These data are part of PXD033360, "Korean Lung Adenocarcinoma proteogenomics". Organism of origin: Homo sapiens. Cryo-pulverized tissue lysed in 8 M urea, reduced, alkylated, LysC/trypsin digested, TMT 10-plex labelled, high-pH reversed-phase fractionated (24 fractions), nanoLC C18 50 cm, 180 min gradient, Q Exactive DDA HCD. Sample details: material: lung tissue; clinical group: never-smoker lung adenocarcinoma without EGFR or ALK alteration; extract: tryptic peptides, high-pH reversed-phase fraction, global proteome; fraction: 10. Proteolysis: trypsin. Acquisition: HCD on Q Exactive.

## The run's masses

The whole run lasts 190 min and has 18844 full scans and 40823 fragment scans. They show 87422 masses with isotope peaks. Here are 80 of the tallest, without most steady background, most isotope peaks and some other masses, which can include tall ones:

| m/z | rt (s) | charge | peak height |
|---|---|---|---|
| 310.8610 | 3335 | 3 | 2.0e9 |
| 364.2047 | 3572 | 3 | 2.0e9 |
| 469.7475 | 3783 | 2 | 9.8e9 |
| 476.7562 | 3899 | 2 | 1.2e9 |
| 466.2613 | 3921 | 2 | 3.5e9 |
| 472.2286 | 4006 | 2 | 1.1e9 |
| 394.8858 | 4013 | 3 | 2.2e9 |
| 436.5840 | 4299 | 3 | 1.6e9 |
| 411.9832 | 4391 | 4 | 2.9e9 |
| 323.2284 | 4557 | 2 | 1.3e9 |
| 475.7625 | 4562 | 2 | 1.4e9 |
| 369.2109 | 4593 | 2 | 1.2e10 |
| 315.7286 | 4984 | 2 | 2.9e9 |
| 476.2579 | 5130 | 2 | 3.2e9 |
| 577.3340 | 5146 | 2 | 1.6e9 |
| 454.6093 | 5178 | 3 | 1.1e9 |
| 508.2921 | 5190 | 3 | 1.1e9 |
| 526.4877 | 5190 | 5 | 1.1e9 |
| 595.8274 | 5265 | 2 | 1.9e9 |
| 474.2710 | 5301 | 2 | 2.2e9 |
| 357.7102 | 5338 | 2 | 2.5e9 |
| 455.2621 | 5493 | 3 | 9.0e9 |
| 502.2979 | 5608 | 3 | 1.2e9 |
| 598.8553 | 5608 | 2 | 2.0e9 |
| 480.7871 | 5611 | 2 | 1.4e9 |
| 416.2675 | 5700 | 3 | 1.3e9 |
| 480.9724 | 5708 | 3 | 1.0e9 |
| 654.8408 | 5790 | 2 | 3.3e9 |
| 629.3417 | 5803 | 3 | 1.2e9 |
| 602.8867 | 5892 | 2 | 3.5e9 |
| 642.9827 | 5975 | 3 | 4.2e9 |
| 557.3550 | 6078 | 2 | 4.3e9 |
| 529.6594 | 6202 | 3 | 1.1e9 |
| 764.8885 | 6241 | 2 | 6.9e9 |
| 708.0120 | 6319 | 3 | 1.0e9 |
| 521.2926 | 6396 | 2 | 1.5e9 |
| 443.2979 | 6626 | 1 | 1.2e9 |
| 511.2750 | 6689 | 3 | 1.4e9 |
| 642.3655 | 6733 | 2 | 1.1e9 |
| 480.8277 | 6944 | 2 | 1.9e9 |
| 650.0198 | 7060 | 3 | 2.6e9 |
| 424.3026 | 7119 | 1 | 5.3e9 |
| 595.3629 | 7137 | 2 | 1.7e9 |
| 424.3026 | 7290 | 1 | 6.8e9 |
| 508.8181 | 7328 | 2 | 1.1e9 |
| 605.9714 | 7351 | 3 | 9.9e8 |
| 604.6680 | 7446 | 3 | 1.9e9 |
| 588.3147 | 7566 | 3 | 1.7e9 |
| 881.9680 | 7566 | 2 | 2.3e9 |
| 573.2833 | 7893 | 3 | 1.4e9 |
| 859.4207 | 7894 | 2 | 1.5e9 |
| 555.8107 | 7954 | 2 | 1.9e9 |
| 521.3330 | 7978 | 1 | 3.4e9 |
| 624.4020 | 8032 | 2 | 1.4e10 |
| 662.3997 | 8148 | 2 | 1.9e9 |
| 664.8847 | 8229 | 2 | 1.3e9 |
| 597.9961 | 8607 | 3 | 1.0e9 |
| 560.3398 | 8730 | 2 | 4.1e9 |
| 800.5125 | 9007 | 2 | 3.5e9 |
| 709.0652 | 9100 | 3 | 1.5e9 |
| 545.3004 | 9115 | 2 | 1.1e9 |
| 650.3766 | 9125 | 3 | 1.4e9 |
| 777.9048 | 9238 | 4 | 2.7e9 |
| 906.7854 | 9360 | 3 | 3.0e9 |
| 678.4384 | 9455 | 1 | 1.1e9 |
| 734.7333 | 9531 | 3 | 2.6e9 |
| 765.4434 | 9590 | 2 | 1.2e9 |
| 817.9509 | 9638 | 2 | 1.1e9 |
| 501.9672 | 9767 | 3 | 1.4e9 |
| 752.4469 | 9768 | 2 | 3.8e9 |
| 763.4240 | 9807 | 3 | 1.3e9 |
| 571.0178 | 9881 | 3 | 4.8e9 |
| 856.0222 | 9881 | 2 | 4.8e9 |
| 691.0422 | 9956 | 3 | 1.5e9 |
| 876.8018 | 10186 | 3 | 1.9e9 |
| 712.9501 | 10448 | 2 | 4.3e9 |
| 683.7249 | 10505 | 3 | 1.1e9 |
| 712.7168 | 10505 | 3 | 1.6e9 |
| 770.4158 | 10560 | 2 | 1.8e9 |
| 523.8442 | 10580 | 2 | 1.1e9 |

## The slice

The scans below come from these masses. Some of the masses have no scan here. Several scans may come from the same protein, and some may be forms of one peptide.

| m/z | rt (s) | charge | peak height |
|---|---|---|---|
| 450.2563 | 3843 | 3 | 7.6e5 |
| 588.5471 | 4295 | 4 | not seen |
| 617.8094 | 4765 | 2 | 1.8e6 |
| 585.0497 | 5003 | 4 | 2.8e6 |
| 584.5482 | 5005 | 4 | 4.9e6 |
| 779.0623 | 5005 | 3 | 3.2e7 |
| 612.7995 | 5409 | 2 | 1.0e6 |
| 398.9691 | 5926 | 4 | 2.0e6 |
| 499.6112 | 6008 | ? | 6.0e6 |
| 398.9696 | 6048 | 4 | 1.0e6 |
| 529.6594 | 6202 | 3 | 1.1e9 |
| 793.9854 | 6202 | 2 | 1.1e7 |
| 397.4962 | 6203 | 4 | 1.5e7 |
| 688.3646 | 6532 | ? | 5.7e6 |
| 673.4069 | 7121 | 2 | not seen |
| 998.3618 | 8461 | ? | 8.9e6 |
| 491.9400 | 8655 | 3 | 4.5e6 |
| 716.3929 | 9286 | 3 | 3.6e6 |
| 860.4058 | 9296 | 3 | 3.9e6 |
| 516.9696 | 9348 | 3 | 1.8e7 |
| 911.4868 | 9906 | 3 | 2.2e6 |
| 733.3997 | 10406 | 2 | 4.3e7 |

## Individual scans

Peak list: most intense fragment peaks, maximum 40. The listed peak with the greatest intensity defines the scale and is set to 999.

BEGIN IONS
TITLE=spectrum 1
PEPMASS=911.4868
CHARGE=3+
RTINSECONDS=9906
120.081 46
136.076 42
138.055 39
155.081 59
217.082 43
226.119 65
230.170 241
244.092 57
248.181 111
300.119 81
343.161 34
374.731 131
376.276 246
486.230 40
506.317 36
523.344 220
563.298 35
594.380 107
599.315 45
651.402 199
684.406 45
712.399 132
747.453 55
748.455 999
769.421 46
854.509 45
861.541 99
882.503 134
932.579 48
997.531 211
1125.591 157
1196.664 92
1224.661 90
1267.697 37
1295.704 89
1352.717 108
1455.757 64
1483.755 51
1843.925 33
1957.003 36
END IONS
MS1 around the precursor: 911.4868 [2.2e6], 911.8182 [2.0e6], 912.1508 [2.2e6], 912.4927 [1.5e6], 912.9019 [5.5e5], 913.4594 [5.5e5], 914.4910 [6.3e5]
Assignments: immonium F = 120.081, internal PG = 155.081, internal SE = 217.082, internal PGA = 226.119, whole tag = 230.170, internal DQ = 244.092, internal DQV = 343.161, y5++ = 374.731, y1 = 376.276, b4 = 486.230, y2-NH3 = 506.317, y2 = 523.344, b10++ = 563.298, y3 = 594.380, b5 = 599.315, y4 = 651.402, a6 = 684.406, b6 = 712.399, y5 = 748.455, b7 = 769.421, a8 = 854.509, y6 = 861.541, b8 = 882.503, y7 = 932.579, b9 = 997.531, b10 = 1125.591, a11 = 1196.664, b11 = 1224.661, a12 = 1267.697, b12 = 1295.704, b13 = 1352.717, a14 = 1455.757, b14 = 1483.755
Potential peptides: {"DVDRIIGLDQVAGMSETALPGAFK[TMT6plex]": "99%"}
Protein: Myosin-9 (MYH9, P35579)

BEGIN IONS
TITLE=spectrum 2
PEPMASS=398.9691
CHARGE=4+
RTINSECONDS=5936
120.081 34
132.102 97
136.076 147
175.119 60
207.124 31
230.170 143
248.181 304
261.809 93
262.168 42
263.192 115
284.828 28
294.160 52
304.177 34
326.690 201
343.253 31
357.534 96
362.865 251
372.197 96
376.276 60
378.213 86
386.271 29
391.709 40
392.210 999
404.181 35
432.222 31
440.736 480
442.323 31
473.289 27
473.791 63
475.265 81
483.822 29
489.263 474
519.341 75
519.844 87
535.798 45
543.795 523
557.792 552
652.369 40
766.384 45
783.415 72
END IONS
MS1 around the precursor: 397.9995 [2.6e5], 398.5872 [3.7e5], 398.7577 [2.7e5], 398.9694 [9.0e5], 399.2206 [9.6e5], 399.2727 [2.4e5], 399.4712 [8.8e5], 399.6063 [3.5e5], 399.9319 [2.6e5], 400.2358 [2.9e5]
Assignments: y1 = 132.102, immonium Y = 136.076, whole tag = 230.170, b4+++ = 261.809, b2++ = 262.168, b5+++ = 294.160, b3++ = 326.690, b7+++ = 372.197, b1 = 386.271, b4++ = 392.210, b5-NH3++ = 432.222, b5++ = 440.736, b6++ = 489.263, b7++ = 557.792, b3 = 652.369, b4-NH3 = 766.384, b4 = 783.415
Potential peptides: {"[TMT6plex]-RHEMPPHIYAI": "99%"}
Protein: Myosin-9 (MYH9, P35579) (or a close relative)

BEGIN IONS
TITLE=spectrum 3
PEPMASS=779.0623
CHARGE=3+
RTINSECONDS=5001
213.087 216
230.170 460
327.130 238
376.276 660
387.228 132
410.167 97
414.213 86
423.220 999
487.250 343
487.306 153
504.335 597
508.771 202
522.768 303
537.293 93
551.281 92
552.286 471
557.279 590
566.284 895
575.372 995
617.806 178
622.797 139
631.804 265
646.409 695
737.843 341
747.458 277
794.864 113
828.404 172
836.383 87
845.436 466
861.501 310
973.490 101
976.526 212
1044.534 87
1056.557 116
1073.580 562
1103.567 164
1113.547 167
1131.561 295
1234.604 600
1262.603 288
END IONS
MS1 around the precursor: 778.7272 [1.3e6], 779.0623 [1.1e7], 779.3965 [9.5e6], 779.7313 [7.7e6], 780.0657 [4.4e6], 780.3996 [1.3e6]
Assignments: internal PD = 213.087, whole tag = 230.170, internal PDN = 327.130, y1 = 376.276, b5-H2O++ = 414.213, b5++ = 423.220, b6++ = 487.250, y2-NH3 = 487.306, y2 = 504.335, b7++ = 522.768, y8++ = 537.293, b8-H2O++ = 557.279, b8++ = 566.284, y3 = 575.372, b9-H2O++ = 622.797, b9++ = 631.804, y4 = 646.409, b11++ = 737.843, y5 = 747.458, b12++ = 794.864, b5-NH3 = 828.404, b13-H2O++ = 836.383, b5 = 845.436, y6 = 861.501, b6 = 973.490, y7 = 976.526, b7 = 1044.534, y8-NH3 = 1056.557, y8 = 1073.580, a8 = 1103.567, b8-H2O = 1113.547, b8 = 1131.561, a9 = 1234.604, b9 = 1262.603
Potential peptides: {"[TMT6plex]-ERNTDQASMPDNTAAQK[TMT6plex]": "99%"}
Protein: Myosin-9 (MYH9, P35579) (or a close relative)

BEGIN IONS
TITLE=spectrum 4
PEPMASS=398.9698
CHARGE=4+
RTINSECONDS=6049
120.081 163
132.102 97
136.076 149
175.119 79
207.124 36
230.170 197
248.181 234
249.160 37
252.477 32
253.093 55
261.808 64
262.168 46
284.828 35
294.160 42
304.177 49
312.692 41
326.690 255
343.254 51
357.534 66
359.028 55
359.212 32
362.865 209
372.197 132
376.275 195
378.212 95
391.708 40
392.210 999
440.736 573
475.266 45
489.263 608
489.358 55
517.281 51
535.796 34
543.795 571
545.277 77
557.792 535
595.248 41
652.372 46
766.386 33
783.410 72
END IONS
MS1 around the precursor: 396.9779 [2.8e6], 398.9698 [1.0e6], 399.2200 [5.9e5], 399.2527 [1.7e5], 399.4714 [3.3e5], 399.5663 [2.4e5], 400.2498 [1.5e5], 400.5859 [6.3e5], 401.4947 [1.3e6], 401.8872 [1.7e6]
The same precursor as scan 2, but 2 min later. The peaks in common include scan 2's b4++, b4+++, b5++, b5+++, b6++, b7++, b7+++ and y1.
Assignments: y1 = 132.102, immonium Y = 136.076, whole tag = 230.170, b4+++ = 261.808, b2++ = 262.168, b5+++ = 294.160, b3++ = 326.690, b7+++ = 372.197, b4++ = 392.210, b5++ = 440.736, b6++ = 489.263, b7++ = 557.792, b3 = 652.372, b4-NH3 = 766.386, b4 = 783.410
Potential peptides: {"[TMT6plex]-RHEMPPHIYAI": "99%"}
Protein: Myosin-9 (MYH9, P35579) (or a close relative)

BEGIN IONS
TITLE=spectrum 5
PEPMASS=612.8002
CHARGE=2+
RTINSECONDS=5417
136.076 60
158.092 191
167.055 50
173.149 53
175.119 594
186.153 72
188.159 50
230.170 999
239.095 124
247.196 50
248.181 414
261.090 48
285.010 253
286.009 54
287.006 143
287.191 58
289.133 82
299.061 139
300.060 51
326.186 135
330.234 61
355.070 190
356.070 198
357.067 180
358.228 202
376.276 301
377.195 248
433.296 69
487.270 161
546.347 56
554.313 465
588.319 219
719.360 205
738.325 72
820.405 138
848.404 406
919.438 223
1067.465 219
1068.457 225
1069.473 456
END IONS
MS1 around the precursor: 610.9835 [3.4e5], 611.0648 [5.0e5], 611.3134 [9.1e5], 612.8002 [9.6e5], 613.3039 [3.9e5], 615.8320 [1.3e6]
Assignments: y1-NH3 = 158.092, y1 = 175.119, whole tag = 230.170, y2-NH3 = 289.133, a1 = 330.234, b1 = 358.228, y3 = 377.195, b2 = 487.270, b3 = 588.319, b4 = 719.360, y6 = 738.325, a5 = 820.405, b5 = 848.404, b6 = 919.438
Potential peptides: {"[TMT6plex]-QETMEAMR": "99%"}
Protein: Myosin-9 (MYH9, P35579)

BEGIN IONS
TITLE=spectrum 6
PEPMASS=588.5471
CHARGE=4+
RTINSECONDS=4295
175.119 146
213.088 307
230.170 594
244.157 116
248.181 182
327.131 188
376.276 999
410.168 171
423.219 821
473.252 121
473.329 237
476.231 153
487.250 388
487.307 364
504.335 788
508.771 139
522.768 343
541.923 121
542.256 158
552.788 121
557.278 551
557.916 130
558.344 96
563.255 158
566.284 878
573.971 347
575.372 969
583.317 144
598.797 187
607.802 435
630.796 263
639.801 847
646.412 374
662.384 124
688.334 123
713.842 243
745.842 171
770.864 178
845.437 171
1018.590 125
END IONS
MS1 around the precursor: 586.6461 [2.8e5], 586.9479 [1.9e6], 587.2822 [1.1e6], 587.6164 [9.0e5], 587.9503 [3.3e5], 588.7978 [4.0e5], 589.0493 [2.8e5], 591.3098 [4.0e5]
Against scan 3, this peptide measures about 15.99 Da heavier. Recurring here: scan 3's b5++, b6++, b7++, b8++, y1, y2, y3 and y4. Moved by the same mass, divided by the ion's charge: scan 3's b9++ to 639.801, b11++ to 745.842.
Assignments: internal PD = 213.088, whole tag = 230.170, y2-NH3++ = 244.157, internal PDN = 327.131, y1 = 376.276, b5++ = 423.219, b6++ = 487.250, y2-NH3 = 487.307, y2 = 504.335, b7++ = 522.768, b8-H2O++ = 557.278, y3-NH3 = 558.344, b8++ = 566.284, y3 = 575.372, b9-H2O++ = 630.796, b9++ = 639.801, y4 = 646.412, b10++ = 688.334, b11++ = 745.842, b5 = 845.437
Potential peptides: {"[TMT6plex]-ERNTDQASM[Oxidation]PDNTAAQK[TMT6plex]": "99%"}
Protein: Myosin-9 (MYH9, P35579) (or a close relative)

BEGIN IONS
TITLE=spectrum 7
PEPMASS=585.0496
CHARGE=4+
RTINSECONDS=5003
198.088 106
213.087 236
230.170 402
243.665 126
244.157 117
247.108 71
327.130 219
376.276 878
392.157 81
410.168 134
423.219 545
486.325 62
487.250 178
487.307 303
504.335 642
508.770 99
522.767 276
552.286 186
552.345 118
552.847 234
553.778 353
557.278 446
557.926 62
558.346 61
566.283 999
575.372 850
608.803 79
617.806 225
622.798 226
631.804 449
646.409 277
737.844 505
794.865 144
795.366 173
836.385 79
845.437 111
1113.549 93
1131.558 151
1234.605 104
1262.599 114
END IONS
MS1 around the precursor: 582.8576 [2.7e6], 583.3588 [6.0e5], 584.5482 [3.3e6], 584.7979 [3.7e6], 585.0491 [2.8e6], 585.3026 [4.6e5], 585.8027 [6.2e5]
Assignments: internal PD = 213.087, whole tag = 230.170, y2-NH3++ = 244.157, internal PDN = 327.130, y1 = 376.276, b5++ = 423.219, y2-H2O = 486.325, b6++ = 487.250, y2-NH3 = 487.307, y2 = 504.335, b7++ = 522.767, b8-H2O++ = 557.278, y3-NH3 = 558.346, b8++ = 566.283, y3 = 575.372, b9-H2O++ = 622.798, b9++ = 631.804, y4 = 646.409, b11++ = 737.844, b12++ = 794.865, b12++ M+1 = 795.366, b13-H2O++ = 836.385, b5 = 845.437, b8-H2O = 1113.549, b8 = 1131.558, a9 = 1234.605, b9 = 1262.599
Potential peptides: {"[TMT6plex]-ERNTDQASMPDNTAAQK[TMT6plex] at M+2": "99%"}
Protein: Myosin-9 (MYH9, P35579) (or a close relative)

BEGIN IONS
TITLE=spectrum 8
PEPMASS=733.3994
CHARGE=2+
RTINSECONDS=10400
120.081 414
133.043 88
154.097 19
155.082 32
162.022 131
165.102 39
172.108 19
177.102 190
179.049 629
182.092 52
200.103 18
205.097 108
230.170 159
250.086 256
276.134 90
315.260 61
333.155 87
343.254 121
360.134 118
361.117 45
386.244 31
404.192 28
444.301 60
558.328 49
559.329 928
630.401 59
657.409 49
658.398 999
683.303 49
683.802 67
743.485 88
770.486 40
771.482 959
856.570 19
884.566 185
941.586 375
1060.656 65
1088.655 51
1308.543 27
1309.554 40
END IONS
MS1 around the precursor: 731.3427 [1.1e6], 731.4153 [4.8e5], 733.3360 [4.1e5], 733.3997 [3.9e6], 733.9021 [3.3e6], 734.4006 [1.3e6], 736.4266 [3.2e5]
Assignments: immonium F = 120.081, immonium C(cam) = 133.043, internal QA-CO = 172.108, internal GF-CO = 177.102, y1 = 179.049, internal QA = 200.103, internal GF = 205.097, whole tag = 230.170, y2 = 250.086, internal FQ = 276.134, a1 = 315.260, internal GFQ = 333.155, b1 = 343.254, y3-H2O = 360.134, y3-NH3 = 361.117, internal GFQA = 404.192, b2 = 444.301, b3 = 559.329, a4 = 630.401, b4 = 658.398, a5 = 743.485, b5 = 771.482, a6 = 856.570, b6 = 884.566, b7 = 941.586, a8 = 1060.656, b8 = 1088.655
Potential peptides: {"[TMT6plex]-ITDVIIGFQAC[Carbamidomethyl]": "99%"}
Protein: Myosin-9 (MYH9, P35579)

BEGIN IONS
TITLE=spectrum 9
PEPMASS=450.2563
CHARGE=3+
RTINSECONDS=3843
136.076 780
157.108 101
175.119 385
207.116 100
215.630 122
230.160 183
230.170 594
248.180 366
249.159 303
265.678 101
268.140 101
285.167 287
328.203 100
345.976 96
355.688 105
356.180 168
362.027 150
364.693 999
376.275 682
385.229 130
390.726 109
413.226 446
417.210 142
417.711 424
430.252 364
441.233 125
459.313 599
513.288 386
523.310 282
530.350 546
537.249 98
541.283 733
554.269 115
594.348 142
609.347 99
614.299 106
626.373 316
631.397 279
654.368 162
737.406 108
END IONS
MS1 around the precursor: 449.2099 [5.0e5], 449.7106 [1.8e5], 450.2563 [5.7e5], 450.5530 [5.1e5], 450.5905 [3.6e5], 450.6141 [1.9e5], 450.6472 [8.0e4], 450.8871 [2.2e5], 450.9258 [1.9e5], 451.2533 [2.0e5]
Assignments: b3++ = 207.116, whole tag = 230.170, b2-NH3 = 268.140, b2 = 285.167, y1 = 376.275, a3 = 385.229, b3 = 413.226, y2-CH4SO = 459.313, a4 = 513.288, y2 = 523.310, y3-CH4SO = 530.350, b4 = 541.283, y3 = 594.348, a5 = 626.373, y4-CH4SO = 631.397, b5 = 654.368, b6-H2O = 737.406
Potential peptides: {"RQQQLTAM[Oxidation]K[TMT6plex]": "99%"}
Protein: Myosin-9 (MYH9, P35579) (or a close relative)

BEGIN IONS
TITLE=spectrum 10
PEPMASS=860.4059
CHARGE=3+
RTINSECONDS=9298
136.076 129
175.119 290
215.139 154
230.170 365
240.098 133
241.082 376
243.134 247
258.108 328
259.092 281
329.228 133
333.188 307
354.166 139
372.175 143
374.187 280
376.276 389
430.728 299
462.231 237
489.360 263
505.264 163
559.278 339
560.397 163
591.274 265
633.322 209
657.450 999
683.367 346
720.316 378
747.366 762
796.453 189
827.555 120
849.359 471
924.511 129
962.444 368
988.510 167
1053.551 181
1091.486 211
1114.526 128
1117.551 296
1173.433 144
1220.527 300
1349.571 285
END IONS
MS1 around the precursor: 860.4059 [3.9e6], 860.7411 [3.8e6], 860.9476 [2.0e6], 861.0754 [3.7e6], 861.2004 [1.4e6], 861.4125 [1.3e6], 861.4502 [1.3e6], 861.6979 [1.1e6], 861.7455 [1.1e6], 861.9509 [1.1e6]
Assignments: y1 = 175.119, internal EL-CO = 215.139, whole tag = 230.170, internal QE-H2O = 240.098, internal EE-H2O = 241.082, internal EL = 243.134, internal QE = 258.108, internal EE = 259.092, y3 = 333.188, internal ELE-H2O = 354.166, internal ELE = 372.175, y4 = 462.231, b2 = 505.264, y5 = 591.274, b3 = 633.322, b4-CH4SO = 683.367, y6 = 720.316, b4 = 747.366, b5-CH4SO = 796.453, y7 = 849.359, b6-CH4SO = 924.511, y8 = 962.444, b6 = 988.510, b7-CH4SO = 1053.551, y9 = 1091.486, b7 = 1117.551, y10 = 1220.527, y11 = 1349.571
Potential peptides: {"[TMT6plex]-M[Oxidation]QQNIQELEEQ[Deamidated]LEEEESAR": "99%"}
Protein: Myosin-9 (MYH9, P35579)

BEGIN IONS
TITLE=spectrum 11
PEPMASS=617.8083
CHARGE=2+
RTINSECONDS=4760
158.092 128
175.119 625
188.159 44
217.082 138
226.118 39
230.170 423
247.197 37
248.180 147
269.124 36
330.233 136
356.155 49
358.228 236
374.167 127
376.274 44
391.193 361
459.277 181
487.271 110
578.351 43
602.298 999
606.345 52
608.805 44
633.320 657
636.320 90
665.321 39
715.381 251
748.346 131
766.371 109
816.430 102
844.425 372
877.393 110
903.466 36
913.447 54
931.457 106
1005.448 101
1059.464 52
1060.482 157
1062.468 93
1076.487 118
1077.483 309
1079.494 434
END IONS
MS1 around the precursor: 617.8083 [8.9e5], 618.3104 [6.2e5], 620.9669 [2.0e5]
Assignments: y1-NH3 = 158.092, y1 = 175.119, internal ES = 217.082, whole tag = 230.170, a1 = 330.233, b1 = 358.228, y3-NH3 = 374.167, y3 = 391.193, a2 = 459.277, b2 = 487.271, b3 = 602.298, p-H2O++ = 608.805, y5 = 633.320, b4 = 715.381, y6 = 748.346, a5 = 816.430, b5 = 844.425, y7 = 877.393, a6 = 903.466, b6-H2O = 913.447, b6 = 931.457
Potential peptides: {"[TMT6plex]-QEDLESER": "99%"}
Protein: Myosin-9 (MYH9, P35579) (or a close relative)

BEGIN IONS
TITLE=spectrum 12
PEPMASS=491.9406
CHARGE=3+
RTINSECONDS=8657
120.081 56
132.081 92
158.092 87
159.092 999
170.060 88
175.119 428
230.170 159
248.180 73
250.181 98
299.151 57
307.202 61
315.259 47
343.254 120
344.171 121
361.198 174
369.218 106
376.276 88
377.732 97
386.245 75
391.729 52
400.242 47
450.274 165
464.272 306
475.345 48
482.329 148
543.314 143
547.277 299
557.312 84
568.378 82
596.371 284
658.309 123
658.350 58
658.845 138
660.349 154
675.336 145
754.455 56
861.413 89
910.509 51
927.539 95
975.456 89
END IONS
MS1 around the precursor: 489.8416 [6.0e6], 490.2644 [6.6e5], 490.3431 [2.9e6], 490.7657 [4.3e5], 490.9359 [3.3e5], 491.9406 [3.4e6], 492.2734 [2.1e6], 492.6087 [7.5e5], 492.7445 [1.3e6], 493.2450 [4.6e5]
Assignments: y1-NH3 = 158.092, immonium W = 159.092, y1 = 175.119, whole tag = 230.170, b2++ = 250.181, b3++ = 307.202, a1 = 315.259, b1 = 343.254, y2-NH3 = 344.171, y2 = 361.198, b4-NH3++ = 391.729, b4++ = 400.242, b5++ = 464.272, b2-NH3 = 482.329, y3 = 547.277, b6++ = 557.312, b3-NH3 = 596.371, y4-NH3 = 658.309, y4 = 675.336, y5 = 861.413, b5-NH3 = 910.509, b5 = 927.539, y6 = 975.456
Potential peptides: {"[TMT6plex]-LRNWQWWR": "99%"}
Protein: Myosin-9 (MYH9, P35579) (or a close relative)

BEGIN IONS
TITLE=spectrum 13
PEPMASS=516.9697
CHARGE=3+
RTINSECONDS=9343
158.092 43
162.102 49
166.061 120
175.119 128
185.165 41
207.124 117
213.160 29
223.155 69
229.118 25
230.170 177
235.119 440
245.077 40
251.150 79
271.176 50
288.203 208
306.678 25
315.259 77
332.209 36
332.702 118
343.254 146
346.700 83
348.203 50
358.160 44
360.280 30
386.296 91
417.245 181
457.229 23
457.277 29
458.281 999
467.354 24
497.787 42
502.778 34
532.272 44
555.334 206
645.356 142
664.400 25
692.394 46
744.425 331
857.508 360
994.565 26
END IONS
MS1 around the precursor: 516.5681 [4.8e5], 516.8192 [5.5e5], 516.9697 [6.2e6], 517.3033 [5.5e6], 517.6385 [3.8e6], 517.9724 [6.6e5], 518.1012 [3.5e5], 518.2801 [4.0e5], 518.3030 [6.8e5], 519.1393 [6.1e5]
Assignments: y1-NH3 = 158.092, y1 = 175.119, internal LV-CO = 185.165, internal PH-CO = 207.124, internal LV = 213.160, internal HL-CO = 223.155, internal LD = 229.118, whole tag = 230.170, internal PH = 235.119, internal DQ[Deamidated] = 245.077, internal HL = 251.150, y2-NH3 = 271.176, y2 = 288.203, a1 = 315.259, b1 = 343.254, b4++ = 346.700, internal PHL = 348.203, internal LDQ[Deamidated] = 358.160, y3 = 417.245, internal VLDQ[Deamidated] = 457.229, b2 = 458.281, y8++ = 497.787, y4 = 532.272, b3 = 555.334, y5 = 645.356, a4 = 664.400, b4 = 692.394, y6 = 744.425, y7 = 857.508, y8 = 994.565
Potential peptides: {"[TMT6plex]-LDPHLVLDQ[Deamidated]LR": "99%"}
Protein: Myosin-9 (MYH9, P35579) (or a close relative)

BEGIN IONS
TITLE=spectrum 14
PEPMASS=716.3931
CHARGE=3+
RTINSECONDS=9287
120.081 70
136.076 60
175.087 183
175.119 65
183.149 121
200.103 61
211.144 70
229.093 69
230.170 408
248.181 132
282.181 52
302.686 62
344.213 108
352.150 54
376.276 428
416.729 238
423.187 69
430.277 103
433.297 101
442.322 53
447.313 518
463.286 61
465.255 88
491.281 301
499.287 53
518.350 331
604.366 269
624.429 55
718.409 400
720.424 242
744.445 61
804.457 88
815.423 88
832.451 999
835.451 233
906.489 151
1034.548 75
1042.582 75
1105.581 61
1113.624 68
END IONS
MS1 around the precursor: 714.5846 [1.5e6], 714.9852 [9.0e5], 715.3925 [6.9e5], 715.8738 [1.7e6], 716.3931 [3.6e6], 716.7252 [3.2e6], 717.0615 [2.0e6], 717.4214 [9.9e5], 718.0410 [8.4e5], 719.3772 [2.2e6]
Assignments: immonium F = 120.081, internal PL-CO = 183.149, internal AQ = 200.103, internal PL = 211.144, internal NN = 229.093, whole tag = 230.170, internal PLA = 282.181, b1 = 344.213, y1 = 376.276, y2 = 447.313, a2 = 463.286, b2 = 491.281, y3 = 518.350, b3 = 604.366, b4 = 718.409, y4 = 720.424, a5 = 804.457, b5-NH3 = 815.423, b5 = 832.451, y5 = 835.451, y6 = 906.489, y7 = 1034.548, b7 = 1042.582, y8 = 1105.581, b8 = 1113.624
Potential peptides: {"[TMT6plex]-NFINNPLAQADW[Oxidation]AAK[TMT6plex]": "90%"}
Protein: Myosin-9 (MYH9, P35579)

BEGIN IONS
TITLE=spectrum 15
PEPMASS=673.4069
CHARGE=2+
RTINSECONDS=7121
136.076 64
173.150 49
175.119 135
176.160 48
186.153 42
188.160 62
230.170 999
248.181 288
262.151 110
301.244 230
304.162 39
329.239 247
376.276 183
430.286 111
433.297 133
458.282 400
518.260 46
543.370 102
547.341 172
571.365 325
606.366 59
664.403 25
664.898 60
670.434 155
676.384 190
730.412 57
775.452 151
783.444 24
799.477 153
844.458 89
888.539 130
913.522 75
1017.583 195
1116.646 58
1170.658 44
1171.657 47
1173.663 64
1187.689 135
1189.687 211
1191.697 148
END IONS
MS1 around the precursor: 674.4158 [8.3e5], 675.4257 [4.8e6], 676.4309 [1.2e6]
Assignments: whole tag = 230.170, a1 = 301.244, b1 = 329.239, y1 = 376.276, a2 = 430.286, y2 = 433.297, b2 = 458.282, a3 = 543.370, y3 = 547.341, b3 = 571.365, p-H2O++ = 664.403, p-NH3++ = 664.898, b4 = 670.434, y4 = 676.384, y5 = 775.452, b5 = 799.477, y6 = 888.539, b6 = 913.522, y7 = 1017.583
Potential peptides: {"[TMT6plex]-VELVENGK[TMT6plex]": "99%"}
Protein: Myosin-9 (MYH9, P35579) (or a close relative)

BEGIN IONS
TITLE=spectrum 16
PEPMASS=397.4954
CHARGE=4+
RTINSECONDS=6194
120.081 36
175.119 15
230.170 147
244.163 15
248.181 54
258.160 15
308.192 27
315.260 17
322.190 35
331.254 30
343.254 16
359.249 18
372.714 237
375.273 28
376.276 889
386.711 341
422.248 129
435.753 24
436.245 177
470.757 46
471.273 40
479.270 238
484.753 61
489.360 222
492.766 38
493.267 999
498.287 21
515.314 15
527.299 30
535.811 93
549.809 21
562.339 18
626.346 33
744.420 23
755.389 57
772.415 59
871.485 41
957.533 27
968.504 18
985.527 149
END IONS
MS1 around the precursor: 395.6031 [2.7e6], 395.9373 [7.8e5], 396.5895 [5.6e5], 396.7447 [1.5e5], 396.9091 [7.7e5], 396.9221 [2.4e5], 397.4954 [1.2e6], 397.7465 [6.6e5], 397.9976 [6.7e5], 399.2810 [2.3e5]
Assignments: whole tag = 230.170, b2++ = 258.160, b3++ = 322.190, y1-NH3 = 359.249, y1 = 376.276, b4++ = 386.711, b5++ = 436.245, b6-NH3++ = 484.753, y2 = 489.360, b6++ = 493.267, b2-NH3 = 498.287, b2 = 515.314, b7++ = 549.809, b3-NH3 = 626.346, a4 = 744.420, b4-NH3 = 755.389, b4 = 772.415, b5 = 871.485, a6 = 957.533, b6-NH3 = 968.504, b6 = 985.527
Potential peptides: {"[TMT6plex]-REQEVNILK[TMT6plex]": "99%"}
Protein: Myosin-9 (MYH9, P35579)

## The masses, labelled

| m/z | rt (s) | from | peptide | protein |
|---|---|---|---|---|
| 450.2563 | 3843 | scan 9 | RQQQLTAM[Oxidation]K[TMT6plex] | MYH9 (or a close relative) |
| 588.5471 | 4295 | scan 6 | [TMT6plex]-ERNTDQASM[Oxidation]PDNTAAQK[TMT6plex] | MYH9 (or a close relative) |
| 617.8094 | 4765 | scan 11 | [TMT6plex]-QEDLESER | MYH9 (or a close relative) |
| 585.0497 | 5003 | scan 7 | [TMT6plex]-ERNTDQASMPDNTAAQK[TMT6plex] at M+2 | MYH9 (or a close relative) |
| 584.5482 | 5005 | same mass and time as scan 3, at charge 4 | [TMT6plex]-ERNTDQASMPDNTAAQK[TMT6plex] | MYH9 (or a close relative) |
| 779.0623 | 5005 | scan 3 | [TMT6plex]-ERNTDQASMPDNTAAQK[TMT6plex] | MYH9 (or a close relative) |
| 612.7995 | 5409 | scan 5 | [TMT6plex]-QETMEAMR | MYH9 |
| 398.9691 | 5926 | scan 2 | [TMT6plex]-RHEMPPHIYAI | MYH9 (or a close relative) |
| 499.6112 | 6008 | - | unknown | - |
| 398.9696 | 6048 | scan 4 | [TMT6plex]-RHEMPPHIYAI | MYH9 (or a close relative) |
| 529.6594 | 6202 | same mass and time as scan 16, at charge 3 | [TMT6plex]-REQEVNILK[TMT6plex] | MYH9 |
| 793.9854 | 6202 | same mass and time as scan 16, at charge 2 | [TMT6plex]-REQEVNILK[TMT6plex] | MYH9 |
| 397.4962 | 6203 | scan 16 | [TMT6plex]-REQEVNILK[TMT6plex] | MYH9 |
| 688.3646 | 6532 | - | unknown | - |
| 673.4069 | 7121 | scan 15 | [TMT6plex]-VELVENGK[TMT6plex] | MYH9 (or a close relative) |
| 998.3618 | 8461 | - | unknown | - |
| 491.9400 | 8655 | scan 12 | [TMT6plex]-LRNWQWWR | MYH9 (or a close relative) |
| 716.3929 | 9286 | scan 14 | [TMT6plex]-NFINNPLAQADW[Oxidation]AAK[TMT6plex] | MYH9 |
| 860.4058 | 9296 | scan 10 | [TMT6plex]-M[Oxidation]QQNIQELEEQ[Deamidated]LEEEESAR | MYH9 |
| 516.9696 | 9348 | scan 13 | [TMT6plex]-LDPHLVLDQ[Deamidated]LR | MYH9 (or a close relative) |
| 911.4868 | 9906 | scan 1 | DVDRIIGLDQVAGMSETALPGAFK[TMT6plex] | MYH9 |
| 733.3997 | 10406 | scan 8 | [TMT6plex]-ITDVIIGFQAC[Carbamidomethyl] | MYH9 |

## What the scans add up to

- Scans 1, 2, 3, 4, 5, 6, 7, 8, 9, 10, 11, 12, 13, 14, 15 and 16: 13 peptides of Myosin-9 (MYH9, P35579). These scans cover residues 15-29, 56-63, 143-153, 320-327, 357-373, 614-637, 683-693, 779-789, 802-810, 822-829, 941-959, 1117-1124 and 1165-1173 of its 1960 residues. 7 of the peptides could also come from a close relative.